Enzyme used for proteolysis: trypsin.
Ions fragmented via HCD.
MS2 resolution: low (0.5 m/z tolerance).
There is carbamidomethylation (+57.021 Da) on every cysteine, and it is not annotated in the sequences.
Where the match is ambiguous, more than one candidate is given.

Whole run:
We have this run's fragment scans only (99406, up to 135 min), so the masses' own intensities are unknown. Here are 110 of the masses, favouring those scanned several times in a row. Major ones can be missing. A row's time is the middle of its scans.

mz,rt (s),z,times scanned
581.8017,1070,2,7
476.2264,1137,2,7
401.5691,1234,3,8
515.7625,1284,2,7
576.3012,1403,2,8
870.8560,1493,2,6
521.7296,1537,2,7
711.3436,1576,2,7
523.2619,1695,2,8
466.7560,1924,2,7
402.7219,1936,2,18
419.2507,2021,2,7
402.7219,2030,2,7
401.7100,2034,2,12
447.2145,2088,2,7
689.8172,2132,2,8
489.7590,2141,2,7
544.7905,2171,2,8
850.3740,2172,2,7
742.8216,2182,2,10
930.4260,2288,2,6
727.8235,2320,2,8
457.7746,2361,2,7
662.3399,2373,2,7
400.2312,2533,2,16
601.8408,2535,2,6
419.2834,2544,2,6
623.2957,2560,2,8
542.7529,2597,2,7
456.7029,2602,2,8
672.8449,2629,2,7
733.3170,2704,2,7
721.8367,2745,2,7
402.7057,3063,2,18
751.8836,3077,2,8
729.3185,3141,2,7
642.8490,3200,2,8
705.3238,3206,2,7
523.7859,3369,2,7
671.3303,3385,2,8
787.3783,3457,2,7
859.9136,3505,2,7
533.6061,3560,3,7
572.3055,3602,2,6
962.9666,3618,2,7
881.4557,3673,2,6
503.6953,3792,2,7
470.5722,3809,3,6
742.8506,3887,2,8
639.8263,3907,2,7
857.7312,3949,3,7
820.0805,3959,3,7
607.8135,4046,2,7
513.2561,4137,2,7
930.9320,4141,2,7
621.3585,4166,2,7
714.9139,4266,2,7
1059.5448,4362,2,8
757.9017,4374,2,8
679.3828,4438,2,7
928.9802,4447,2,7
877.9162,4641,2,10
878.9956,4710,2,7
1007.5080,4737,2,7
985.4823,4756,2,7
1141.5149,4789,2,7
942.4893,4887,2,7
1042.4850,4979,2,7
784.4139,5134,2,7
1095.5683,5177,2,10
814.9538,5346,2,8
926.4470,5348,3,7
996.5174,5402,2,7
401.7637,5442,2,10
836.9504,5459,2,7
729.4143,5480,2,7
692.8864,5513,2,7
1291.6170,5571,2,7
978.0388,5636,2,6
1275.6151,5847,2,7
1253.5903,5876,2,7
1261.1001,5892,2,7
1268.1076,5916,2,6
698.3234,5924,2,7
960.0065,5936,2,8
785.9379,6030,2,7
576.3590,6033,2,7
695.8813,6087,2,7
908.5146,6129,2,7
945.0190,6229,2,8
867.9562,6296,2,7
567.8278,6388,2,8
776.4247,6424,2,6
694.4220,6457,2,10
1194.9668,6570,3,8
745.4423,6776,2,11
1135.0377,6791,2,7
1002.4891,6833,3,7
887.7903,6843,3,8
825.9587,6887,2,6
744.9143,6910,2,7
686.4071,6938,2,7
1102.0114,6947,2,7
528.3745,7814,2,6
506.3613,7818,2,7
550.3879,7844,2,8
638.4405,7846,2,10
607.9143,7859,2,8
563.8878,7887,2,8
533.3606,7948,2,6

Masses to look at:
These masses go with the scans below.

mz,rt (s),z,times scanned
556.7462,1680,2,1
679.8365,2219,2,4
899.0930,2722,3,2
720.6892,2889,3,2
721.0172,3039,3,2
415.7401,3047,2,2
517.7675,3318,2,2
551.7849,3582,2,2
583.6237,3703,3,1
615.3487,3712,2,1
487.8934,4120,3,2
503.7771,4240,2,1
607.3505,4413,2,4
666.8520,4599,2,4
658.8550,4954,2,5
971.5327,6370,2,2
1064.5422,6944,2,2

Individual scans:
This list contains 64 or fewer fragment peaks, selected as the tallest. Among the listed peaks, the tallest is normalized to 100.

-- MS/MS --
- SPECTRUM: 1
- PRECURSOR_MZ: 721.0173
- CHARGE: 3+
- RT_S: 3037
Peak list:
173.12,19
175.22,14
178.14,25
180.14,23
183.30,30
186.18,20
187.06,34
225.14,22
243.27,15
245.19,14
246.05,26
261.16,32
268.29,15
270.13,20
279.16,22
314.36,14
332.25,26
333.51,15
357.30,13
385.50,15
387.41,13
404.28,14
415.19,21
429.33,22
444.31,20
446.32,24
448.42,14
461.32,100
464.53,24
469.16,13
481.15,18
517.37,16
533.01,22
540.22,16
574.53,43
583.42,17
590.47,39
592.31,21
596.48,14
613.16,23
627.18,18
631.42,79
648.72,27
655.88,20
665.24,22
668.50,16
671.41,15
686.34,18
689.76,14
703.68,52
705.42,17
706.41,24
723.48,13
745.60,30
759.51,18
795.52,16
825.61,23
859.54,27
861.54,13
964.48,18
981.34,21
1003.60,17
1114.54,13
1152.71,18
Peak assignments:
mz,ion
461.32,y4
631.42,y6
574.53,y5
859.54,y8
981.34,y19++
444.31,b5
173.12,a2
795.52,y15++
175.22,y1
387.41,b4
Interpretation: LSSVGQGKDEN(+0.98)GEDLGLTNAR
Confidence in the match: moderate

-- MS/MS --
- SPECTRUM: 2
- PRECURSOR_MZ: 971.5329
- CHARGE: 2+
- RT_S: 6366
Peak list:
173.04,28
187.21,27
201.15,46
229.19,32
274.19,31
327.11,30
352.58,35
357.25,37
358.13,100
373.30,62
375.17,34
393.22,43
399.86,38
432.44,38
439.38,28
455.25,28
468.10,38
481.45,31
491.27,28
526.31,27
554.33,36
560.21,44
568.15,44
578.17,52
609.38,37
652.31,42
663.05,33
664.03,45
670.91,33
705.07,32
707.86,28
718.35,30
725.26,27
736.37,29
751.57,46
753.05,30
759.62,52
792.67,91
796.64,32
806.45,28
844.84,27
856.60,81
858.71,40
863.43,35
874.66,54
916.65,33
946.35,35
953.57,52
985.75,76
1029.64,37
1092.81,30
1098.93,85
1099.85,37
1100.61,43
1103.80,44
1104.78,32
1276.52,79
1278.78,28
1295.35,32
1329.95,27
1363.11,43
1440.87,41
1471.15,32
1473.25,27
Peak assignments:
mz,ion
358.13,b3
792.67,y14++
1098.93,y10
856.60,y8
985.75,y9
373.30,y3
201.15,a2
1440.87,b13
1099.85,y10 isotope
1471.15,y13
229.19,b2
736.37,y13++
Interpretation: EVELEDKLENIGAQLLK picked at isotope +1
Confidence in the match: very strong

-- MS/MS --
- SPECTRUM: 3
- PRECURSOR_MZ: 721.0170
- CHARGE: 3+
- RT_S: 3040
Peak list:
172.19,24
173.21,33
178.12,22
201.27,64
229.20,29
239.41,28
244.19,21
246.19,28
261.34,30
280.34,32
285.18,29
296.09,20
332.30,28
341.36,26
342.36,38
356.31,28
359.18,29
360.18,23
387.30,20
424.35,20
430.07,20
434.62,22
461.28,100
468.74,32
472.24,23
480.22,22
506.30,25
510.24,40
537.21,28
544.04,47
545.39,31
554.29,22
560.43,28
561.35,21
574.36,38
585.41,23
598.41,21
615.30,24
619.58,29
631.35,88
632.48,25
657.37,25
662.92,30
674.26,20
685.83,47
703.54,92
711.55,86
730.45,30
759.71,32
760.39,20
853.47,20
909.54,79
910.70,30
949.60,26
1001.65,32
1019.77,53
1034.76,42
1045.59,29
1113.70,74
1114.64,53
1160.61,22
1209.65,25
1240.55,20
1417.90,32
Peak assignments:
mz,ion
461.28,y4
631.35,y6
201.27,b2
574.36,y5
342.36,y3-H2O
173.21,a2
1001.65,b10
1417.90,b14
229.20,y2-NH3
1045.59,y10
246.19,y2
949.60,b19-H2O++
632.48,y6 isotope
554.29,b6-H2O
1160.61,y11
387.30,b4
Interpretation: LSSVGQGKDEN(+0.98)GEDLGLTNAR
Confidence in the match: strong

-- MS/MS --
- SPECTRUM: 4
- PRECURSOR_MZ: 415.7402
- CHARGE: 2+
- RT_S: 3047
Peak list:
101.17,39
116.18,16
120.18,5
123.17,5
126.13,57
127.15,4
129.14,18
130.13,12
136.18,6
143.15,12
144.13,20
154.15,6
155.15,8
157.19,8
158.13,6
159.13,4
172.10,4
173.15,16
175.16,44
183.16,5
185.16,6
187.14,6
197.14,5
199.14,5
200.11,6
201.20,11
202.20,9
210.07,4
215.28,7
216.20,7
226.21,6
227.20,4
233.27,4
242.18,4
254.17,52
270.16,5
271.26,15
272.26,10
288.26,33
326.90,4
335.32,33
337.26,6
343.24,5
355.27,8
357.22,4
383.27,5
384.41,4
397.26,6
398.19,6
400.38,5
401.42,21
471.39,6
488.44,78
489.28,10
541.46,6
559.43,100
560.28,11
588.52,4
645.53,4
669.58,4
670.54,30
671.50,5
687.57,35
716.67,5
Peak assignments:
mz,ion
559.43,y5
488.44,y4
254.17,b2-H2O
175.16,y1
687.57,y6
288.26,y2
670.54,y6-NH3
401.42,y3
144.13,b1
116.18,a1
271.26,y2-NH3 or y5-H2O++
560.28,y5 isotope
489.28,y4 isotope
272.26,b2
157.19,y1-H2O
541.46,y5-H2O
471.39,y4-NH3
343.24,b3
671.50,y6-NH3 isotope
669.58,y6-H2O
Interpretation: (+42.01)-TQASLIR
Confidence in the match: strong

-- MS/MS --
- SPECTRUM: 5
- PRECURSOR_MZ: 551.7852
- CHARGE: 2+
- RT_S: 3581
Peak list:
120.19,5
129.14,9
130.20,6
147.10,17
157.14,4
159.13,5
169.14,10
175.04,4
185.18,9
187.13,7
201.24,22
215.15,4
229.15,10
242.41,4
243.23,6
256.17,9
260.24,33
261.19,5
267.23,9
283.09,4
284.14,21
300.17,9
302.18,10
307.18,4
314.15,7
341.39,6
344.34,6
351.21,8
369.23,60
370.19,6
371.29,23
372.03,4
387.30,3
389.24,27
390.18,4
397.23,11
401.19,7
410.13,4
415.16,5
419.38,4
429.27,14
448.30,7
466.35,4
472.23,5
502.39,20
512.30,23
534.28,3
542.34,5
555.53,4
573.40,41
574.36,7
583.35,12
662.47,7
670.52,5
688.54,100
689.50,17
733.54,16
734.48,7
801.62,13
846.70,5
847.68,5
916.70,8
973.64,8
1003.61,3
Peak assignments:
mz,ion
688.54,y6
573.40,y5
260.24,y2
389.24,y3
512.30,b5-H2O
371.29,y3-H2O
284.14,b3-H2O
502.39,y4
147.10,y1
689.50,y6 isotope
801.62,y7
583.35,b6-H2O
397.23,b4-H2O
302.18,b3
169.14,b2-H2O
129.14,y1-H2O
973.64,y9
187.13,b2
574.36,y5 isotope
243.23,y2-NH3
159.13,a2
670.52,y6-H2O
415.16,b4
390.18,y3 isotope
387.30,a4
Interpretation: EGDIDAIELK
Confidence in the match: very strong

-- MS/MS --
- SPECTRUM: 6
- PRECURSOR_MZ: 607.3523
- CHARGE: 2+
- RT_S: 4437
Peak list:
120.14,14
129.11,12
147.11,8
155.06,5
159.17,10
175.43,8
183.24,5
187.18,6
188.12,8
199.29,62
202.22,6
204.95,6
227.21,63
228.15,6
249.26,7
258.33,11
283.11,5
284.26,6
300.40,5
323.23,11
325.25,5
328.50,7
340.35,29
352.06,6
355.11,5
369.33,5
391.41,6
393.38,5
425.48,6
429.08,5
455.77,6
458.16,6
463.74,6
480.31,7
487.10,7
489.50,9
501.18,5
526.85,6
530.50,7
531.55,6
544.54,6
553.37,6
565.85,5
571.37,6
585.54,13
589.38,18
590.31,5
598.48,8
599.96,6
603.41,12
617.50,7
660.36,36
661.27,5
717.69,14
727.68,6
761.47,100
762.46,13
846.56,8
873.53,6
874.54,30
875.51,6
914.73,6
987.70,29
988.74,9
Peak assignments:
mz,ion
761.47,y8
227.21,b2
199.29,a2
660.36,y7
874.54,y9
987.70,y10
340.35,b3
762.46,y8 isotope
603.41,y6
129.11,y1-H2O
988.74,y10 isotope
598.48,p-H2O++
147.11,y1
187.18,y2-NH3
425.48,a4
875.51,y9 isotope
661.27,y7 isotope
Interpretation: LLLITGPNMGGK
Confidence in the match: very strong

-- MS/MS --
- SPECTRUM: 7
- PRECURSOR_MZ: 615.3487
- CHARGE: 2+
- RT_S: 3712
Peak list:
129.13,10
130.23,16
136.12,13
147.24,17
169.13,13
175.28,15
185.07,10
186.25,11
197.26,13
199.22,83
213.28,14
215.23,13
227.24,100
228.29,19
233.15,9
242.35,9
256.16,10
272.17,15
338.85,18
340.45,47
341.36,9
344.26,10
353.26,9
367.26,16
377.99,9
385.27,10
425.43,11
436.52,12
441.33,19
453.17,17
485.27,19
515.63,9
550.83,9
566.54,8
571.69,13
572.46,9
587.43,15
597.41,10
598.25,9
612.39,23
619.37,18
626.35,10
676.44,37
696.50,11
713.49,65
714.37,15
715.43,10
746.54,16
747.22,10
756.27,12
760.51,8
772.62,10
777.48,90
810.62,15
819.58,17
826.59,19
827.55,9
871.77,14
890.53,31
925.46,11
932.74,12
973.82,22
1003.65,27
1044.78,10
Compared with scan 6, the neutral mass is about 15.99 Da heavier. The peaks in common include scan 6's b2, b3 and y1. Moved by the same mass: scan 6's y6 to 619.37, y7 to 676.44, y8 to 777.48, y9 to 890.53, y10 to 1003.65.
Peak assignments:
mz,ion
227.24,b2
777.48,y8
199.22,a2
340.45,b3
676.44,y7
890.53,y9
1003.65,y10
338.85,y7++
619.37,y6
147.24,y1
130.23,y1-NH3
425.43,a4
186.25,y2-H2O
Interpretation: LLLITGPNM(+15.99)GGK
Confidence in the match: very strong

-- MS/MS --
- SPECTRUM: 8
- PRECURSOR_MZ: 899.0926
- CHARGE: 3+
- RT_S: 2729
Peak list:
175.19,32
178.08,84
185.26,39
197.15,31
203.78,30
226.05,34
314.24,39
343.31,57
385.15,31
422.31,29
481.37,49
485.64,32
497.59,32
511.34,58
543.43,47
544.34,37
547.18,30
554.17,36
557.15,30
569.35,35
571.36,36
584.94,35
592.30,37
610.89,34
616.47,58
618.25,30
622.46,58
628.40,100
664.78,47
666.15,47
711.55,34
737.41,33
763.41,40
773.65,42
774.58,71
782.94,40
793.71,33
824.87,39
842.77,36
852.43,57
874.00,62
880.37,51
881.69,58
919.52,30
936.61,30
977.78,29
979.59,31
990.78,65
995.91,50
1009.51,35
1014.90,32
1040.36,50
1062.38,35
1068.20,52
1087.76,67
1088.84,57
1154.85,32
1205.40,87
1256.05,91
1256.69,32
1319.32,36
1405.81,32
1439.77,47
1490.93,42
Peak assignments:
mz,ion
774.58,y9
1087.76,y12
990.78,y11
616.47,y7
1088.84,y12 isotope
1040.36,b23++
1439.77,b16
1062.38,y23++
175.19,b2
977.78,y21++
Interpretation: SSGAAPTPANTPSDNAPAPSESAGVANAGK picked at isotope +1
Confidence in the match: strong

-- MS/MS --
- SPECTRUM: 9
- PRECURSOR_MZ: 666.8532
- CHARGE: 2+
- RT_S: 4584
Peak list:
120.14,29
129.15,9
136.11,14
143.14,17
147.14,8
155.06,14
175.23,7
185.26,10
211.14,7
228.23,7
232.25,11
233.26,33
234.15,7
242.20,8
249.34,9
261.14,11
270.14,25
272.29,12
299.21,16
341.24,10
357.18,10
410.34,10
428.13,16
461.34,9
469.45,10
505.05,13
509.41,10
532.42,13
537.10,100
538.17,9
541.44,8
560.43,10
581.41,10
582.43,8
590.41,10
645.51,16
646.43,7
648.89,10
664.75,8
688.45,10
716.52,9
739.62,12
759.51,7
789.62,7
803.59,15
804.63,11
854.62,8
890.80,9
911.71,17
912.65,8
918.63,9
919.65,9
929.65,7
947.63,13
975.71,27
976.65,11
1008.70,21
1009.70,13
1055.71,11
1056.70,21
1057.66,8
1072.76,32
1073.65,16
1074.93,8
Peak assignments:
mz,ion
537.10,y10++
233.26,a2
1072.76,y10
975.71,y9
1073.65,y10 isotope
645.51,y5
803.59,y7
532.42,y4
272.29,y2
261.14,b2
976.65,y9 isotope
688.45,b7
716.52,y6
918.63,y8
175.23,y1
646.43,y5 isotope
Interpretation: FLPGDSAIM(+15.99)IPR
Confidence in the match: very strong

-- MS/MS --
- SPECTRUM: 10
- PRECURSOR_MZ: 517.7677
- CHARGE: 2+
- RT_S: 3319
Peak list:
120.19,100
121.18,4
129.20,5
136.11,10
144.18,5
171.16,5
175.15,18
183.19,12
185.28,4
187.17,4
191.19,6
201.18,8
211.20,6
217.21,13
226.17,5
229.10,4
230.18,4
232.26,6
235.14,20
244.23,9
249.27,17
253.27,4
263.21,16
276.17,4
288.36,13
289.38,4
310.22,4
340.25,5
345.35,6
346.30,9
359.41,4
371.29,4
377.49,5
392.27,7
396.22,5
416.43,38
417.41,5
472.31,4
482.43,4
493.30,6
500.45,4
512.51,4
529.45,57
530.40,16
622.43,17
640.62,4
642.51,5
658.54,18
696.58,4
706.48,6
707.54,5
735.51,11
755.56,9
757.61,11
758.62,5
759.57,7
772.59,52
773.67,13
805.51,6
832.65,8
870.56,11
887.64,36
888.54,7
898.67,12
Peak assignments:
mz,ion
529.45,y4
772.59,y6
416.43,y3
887.64,y7
235.14,a2
658.54,y5
175.15,y1
530.40,y4 isotope
263.21,b2
288.36,y2
773.67,y6 isotope
870.56,y7-NH3
755.56,y6-NH3
888.54,y7 isotope
417.41,y3 isotope
512.51,y4-NH3
359.41,b3-H2O
Interpretation: FDNELQLR
Confidence in the match: very strong

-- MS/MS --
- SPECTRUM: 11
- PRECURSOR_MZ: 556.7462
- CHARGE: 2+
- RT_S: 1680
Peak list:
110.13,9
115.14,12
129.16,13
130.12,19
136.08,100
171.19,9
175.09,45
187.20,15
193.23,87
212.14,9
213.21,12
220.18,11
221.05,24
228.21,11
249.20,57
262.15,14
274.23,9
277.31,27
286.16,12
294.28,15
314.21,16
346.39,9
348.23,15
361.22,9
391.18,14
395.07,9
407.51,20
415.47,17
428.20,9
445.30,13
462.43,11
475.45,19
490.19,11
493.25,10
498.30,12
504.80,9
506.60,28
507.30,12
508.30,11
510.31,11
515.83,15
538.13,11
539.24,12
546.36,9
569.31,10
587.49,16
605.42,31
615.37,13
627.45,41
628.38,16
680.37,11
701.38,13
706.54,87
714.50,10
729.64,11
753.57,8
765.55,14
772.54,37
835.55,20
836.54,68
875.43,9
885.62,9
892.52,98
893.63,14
Peak assignments:
mz,ion
136.08,immonium Y
892.52,y8
706.54,y6
193.23,a2
175.09,y1
605.42,y5
221.05,b2
835.55,y7
262.15,y2
391.18,y3
893.63,y8 isotope
Interpretation: GYGETVDESR
Confidence in the match: very strong

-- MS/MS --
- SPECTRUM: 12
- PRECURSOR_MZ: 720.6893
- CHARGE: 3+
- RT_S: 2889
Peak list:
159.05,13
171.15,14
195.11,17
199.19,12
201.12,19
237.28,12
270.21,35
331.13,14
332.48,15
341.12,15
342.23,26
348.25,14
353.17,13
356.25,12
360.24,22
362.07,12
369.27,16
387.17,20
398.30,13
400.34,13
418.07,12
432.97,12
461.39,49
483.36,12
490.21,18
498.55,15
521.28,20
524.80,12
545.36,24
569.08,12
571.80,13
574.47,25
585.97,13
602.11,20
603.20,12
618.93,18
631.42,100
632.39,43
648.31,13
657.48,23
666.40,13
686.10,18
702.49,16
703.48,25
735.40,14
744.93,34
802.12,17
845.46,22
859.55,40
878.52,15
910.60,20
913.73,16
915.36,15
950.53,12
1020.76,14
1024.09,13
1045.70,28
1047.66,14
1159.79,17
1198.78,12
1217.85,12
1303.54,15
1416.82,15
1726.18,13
Relative to scan 3, the neutral mass is about 0.98 Da lighter. Recurring here: scan 3's b2, b4, y4, y5, y6 and y10.
Peak assignments:
mz,ion
631.42,y6
461.39,y4
632.39,y6 isotope
859.55,y8
270.21,b3-H2O
744.93,y7
1045.70,y10
342.23,y3-H2O
574.47,y5
360.24,y3
387.17,b4
201.12,b2
1159.79,y11
702.49,y13++
369.27,b4-H2O
1416.82,b14
1024.09,y20++
Interpretation: LSSVGQGKDENGEDLGLTNAR
Confidence in the match: very strong

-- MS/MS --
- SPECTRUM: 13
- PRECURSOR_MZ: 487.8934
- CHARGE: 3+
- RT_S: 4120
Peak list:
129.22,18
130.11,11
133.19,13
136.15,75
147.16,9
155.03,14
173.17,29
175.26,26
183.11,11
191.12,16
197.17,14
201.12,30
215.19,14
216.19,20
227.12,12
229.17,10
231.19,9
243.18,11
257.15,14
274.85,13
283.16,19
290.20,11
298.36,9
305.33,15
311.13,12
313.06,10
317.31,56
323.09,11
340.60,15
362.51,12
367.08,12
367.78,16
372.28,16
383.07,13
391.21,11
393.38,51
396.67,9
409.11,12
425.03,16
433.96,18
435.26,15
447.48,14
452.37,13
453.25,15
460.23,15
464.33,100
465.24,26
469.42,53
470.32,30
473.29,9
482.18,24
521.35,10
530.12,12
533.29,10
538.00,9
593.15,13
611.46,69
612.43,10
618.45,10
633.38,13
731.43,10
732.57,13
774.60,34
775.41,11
Peak assignments: none made
Interpretation: not identified

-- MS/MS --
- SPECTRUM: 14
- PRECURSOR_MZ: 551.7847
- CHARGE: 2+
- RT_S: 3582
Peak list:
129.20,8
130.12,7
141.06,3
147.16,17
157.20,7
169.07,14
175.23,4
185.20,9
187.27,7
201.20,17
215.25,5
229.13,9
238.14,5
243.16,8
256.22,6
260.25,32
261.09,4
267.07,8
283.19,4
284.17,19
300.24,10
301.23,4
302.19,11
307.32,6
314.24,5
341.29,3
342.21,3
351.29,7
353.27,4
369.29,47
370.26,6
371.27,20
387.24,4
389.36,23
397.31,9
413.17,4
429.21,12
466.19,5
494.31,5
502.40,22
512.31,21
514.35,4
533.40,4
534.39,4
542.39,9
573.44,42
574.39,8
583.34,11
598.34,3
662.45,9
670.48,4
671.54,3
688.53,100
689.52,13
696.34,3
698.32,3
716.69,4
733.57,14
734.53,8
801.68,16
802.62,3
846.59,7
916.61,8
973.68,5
The same precursor as scan 5 and at about the same time. Shared peaks include that scan's y1, y2, y3, y4, y5, y6, y7 and y9.
Peak assignments:
mz,ion
688.53,y6
573.44,y5
260.25,y2
389.36,y3
502.40,y4
512.31,b5-H2O
371.27,y3-H2O
284.17,b3-H2O
147.16,y1
801.68,y7
169.07,b2-H2O
689.52,y6 isotope
302.19,b3
583.34,b6-H2O
397.31,b4-H2O
574.39,y5 isotope
129.20,y1-H2O
243.16,y2-NH3
916.61,y8
187.27,b2
973.68,y9
387.24,a4
670.48,y6-H2O
802.62,y7 isotope
696.34,b7-H2O
Interpretation: EGDIDAIELK
Confidence in the match: very strong

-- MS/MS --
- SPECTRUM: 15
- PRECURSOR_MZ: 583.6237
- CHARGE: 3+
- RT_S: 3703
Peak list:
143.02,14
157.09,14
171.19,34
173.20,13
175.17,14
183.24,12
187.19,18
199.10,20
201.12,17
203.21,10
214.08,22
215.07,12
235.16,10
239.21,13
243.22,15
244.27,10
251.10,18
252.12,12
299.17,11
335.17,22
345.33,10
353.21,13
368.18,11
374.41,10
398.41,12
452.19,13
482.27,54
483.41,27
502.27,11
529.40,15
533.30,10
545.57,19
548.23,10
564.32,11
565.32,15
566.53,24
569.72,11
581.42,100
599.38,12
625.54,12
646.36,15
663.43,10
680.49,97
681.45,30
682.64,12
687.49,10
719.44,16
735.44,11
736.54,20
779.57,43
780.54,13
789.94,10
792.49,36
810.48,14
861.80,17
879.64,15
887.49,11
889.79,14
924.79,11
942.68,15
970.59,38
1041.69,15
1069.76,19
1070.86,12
Peak assignments:
mz,ion
581.42,y4
680.49,y5
482.27,y3
779.57,y6
970.59,b9
792.49,b8-H2O
681.45,y5 isotope
335.17,y2
1069.76,b10
201.12,b2
175.17,y1
810.48,b8 or y14++
173.20,a2
780.54,y6 isotope
625.54,b12-H2O++
1070.86,b10 isotope
599.38,b5
183.24,b2-H2O
663.43,y5-NH3
Interpretation: EALREPGGCVVVFCR
Confidence in the match: very strong

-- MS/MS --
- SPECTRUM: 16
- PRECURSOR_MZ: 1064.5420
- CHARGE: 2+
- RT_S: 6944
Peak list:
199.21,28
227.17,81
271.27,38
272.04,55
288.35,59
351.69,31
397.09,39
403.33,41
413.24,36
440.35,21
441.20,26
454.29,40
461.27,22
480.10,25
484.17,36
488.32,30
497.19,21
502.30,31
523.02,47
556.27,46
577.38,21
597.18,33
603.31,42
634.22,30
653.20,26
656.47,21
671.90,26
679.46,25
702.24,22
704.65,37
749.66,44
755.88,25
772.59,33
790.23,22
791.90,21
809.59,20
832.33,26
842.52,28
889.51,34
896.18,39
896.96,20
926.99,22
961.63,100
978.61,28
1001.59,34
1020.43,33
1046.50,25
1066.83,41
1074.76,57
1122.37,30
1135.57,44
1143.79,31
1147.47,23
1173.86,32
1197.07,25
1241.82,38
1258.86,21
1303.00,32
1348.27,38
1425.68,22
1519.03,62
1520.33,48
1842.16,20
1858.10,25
Peak assignments:
mz,ion
961.63,y8
1519.03,y13
288.35,y2
1074.76,y9
603.31,y5
403.33,y3
271.27,b3
704.65,y6
1303.00,y11
1173.86,y10
1858.10,y16
497.19,b5
809.59,b8-NH3
Interpretation: AQAPEITDEVLEQTLSDLR
Confidence in the match: very strong

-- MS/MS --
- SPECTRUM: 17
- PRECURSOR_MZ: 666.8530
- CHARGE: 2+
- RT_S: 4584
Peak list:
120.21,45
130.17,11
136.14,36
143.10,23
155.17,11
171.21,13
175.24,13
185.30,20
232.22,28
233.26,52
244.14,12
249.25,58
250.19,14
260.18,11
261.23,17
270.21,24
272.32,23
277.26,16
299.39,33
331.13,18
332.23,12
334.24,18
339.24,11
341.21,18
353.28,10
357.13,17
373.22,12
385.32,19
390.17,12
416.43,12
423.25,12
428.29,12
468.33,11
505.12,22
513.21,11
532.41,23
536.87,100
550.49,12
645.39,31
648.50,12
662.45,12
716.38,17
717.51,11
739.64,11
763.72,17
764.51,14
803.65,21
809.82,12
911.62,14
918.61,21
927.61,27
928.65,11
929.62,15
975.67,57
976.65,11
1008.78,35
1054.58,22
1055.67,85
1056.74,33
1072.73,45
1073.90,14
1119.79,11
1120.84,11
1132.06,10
Same precursor as scan 9 and at about the same time. The peaks in common include scan 9's y4, y5, y6, y7, y8, y9, y10 and y10++.
Peak assignments:
mz,ion
536.87,y10++
975.67,y9
233.26,a2
1072.73,y10
645.39,y5
532.41,y4
272.32,y2
918.61,y8
803.65,y7
385.32,y3
716.38,y6
261.23,b2
1073.90,y10 isotope
175.24,y1
976.65,y9 isotope
Interpretation: FLPGDSAIM(+15.99)IPR
Confidence in the match: very strong

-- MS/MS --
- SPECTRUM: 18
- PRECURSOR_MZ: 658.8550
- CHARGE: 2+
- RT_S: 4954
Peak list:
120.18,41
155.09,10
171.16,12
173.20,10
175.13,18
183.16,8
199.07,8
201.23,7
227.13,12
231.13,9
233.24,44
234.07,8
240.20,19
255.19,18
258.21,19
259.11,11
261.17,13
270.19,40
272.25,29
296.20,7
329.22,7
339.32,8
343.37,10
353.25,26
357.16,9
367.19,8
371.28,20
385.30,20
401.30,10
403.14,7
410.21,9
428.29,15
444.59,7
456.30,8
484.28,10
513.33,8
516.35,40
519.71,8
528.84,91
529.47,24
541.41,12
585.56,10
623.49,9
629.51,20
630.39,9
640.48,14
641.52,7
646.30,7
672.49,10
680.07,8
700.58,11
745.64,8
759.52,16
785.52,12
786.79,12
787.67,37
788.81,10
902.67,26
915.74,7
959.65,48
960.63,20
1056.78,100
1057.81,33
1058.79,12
Compared with scan 17, this peptide measures about 16.00 Da lighter. The peaks in common include that scan's b2, y1, y2 and y3. Moved by the same mass: that scan's y4 to 516.35, y5 to 629.51, y6 to 700.58, y7 to 787.67, y8 to 902.67.
Peak assignments:
mz,ion
1056.78,y10
528.84,y10++
959.65,y9
233.24,a2
516.35,y4
787.67,y7
1057.81,y10 isotope
272.25,y2
902.67,y8
385.30,y3
960.63,y9 isotope
629.51,y5
255.19,y2-NH3
175.13,y1
261.17,b2
700.58,y6
585.56,y11++
788.81,y7 isotope
630.39,y5 isotope
513.33,b5-NH3
367.19,y3-H2O
Interpretation: FLPGDSAIMIPR
Confidence in the match: very strong

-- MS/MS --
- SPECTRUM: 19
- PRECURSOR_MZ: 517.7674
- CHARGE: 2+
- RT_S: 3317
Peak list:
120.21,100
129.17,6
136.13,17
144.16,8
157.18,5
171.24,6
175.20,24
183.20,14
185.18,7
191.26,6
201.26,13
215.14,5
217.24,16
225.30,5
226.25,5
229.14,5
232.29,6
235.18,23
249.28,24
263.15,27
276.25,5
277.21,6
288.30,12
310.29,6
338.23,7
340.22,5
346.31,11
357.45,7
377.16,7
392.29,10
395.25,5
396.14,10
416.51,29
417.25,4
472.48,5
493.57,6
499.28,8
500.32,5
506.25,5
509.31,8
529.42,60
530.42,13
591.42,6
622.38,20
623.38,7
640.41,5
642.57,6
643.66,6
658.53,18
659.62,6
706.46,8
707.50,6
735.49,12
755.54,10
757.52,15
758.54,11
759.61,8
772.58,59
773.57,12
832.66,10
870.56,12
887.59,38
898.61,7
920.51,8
Same precursor as scan 10 and at about the same time. Recurring here: that scan's b2, y1, y2, y3, y4, y5, y6 and y7.
Peak assignments:
mz,ion
529.42,y4
772.58,y6
887.59,y7
416.51,y3
263.15,b2
175.20,y1
235.18,a2
658.53,y5
530.42,y4 isotope
773.57,y6 isotope
870.56,y7-NH3
288.30,y2
755.54,y6-NH3
377.16,b3
659.62,y5 isotope
591.42,a5
640.41,y5-H2O
157.18,y1-H2O
506.25,b4
Interpretation: FDNELQLR
Confidence in the match: very strong

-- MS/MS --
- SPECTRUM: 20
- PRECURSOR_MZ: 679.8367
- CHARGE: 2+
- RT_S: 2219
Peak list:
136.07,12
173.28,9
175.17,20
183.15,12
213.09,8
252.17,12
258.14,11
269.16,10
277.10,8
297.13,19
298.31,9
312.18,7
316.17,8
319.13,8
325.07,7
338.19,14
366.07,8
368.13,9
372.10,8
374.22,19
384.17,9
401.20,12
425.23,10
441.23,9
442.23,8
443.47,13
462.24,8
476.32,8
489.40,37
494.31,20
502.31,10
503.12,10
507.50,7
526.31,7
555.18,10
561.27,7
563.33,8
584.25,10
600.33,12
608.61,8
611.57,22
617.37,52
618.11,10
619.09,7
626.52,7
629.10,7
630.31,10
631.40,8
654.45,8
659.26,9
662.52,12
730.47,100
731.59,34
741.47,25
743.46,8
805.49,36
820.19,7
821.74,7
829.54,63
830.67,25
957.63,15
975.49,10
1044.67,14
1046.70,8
Peak assignments:
mz,ion
730.47,y6
829.54,y7
617.37,y5
489.40,y4
731.59,y6 isotope
830.67,y7 isotope
175.17,y1
374.22,y3 or a5
297.13,b4-H2O
957.63,y8
1044.67,y9
600.33,y5-NH3
183.15,b2-H2O
258.14,b3
502.31,a6
173.28,a2
384.17,b5-H2O
366.07,y6++
Interpretation: EAGGSQVLQDAQR
Confidence in the match: very strong

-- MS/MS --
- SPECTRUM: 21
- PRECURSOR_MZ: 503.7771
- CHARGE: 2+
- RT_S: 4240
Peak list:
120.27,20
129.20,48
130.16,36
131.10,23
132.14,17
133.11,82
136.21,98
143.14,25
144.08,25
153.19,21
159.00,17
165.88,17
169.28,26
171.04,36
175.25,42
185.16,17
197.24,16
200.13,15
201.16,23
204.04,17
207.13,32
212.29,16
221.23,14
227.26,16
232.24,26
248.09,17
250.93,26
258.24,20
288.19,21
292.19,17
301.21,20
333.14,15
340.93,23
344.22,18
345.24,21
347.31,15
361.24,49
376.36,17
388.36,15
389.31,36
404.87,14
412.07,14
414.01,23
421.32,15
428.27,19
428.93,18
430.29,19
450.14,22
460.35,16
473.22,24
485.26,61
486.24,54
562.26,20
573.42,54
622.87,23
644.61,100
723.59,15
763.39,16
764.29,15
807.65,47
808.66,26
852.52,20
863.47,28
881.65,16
Peak assignments:
mz,ion
644.61,y5
136.21,immonium Y
573.42,y4
361.24,y2
129.20,b2
807.65,y6
175.25,y1
808.66,y6 isotope
345.24,b4-H2O
460.35,y3
200.13,b3
Interpretation: AGAYALVWR
Confidence in the match: very strong

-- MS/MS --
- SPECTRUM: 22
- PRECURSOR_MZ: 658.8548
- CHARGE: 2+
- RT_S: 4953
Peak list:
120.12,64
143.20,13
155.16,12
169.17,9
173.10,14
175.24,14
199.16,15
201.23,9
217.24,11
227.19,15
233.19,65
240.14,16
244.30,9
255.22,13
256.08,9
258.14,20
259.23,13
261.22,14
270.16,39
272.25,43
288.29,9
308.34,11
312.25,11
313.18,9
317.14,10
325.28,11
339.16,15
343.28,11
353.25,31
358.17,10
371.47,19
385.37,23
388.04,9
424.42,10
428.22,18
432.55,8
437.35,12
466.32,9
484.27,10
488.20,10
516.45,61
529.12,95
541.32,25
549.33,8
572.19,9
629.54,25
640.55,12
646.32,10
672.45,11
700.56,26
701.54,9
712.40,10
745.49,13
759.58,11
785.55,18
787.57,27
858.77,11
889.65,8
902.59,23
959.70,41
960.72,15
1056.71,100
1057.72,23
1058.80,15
The same precursor as scan 18 and at about the same time. The peaks in common include that scan's y4, y5, y6, y7, y8, y9, y10 and y10++.
Peak assignments:
mz,ion
1056.71,y10
529.12,y10++
233.19,a2
516.45,y4
272.25,y2
959.70,y9
787.57,y7
700.56,y6
629.54,y5
385.37,y3
1057.72,y10 isotope
902.59,y8
960.72,y9 isotope
175.24,y1
261.22,b2
701.54,y6 isotope
Interpretation: FLPGDSAIMIPR
Confidence in the match: very strong

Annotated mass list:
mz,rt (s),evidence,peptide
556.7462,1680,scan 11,GYGETVDESR
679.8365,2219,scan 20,EAGGSQVLQDAQR
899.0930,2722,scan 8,SSGAAPTPANTPSDNAPAPSESAGVANAGK picked at isotope +1
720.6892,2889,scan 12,LSSVGQGKDENGEDLGLTNAR
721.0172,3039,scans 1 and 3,LSSVGQGKDEN(+0.98)GEDLGLTNAR
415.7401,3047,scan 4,(+42.01)-TQASLIR
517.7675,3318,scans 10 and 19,FDNELQLR
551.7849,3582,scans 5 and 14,EGDIDAIELK
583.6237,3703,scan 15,EALREPGGCVVVFCR
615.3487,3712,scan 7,LLLITGPNM(+15.99)GGK
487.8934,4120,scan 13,not assigned
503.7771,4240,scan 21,AGAYALVWR
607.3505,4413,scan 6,LLLITGPNMGGK
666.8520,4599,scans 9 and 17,FLPGDSAIM(+15.99)IPR
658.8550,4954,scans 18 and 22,FLPGDSAIMIPR
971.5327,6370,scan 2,EVELEDKLENIGAQLLK picked at isotope +1
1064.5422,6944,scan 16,AQAPEITDEVLEQTLSDLR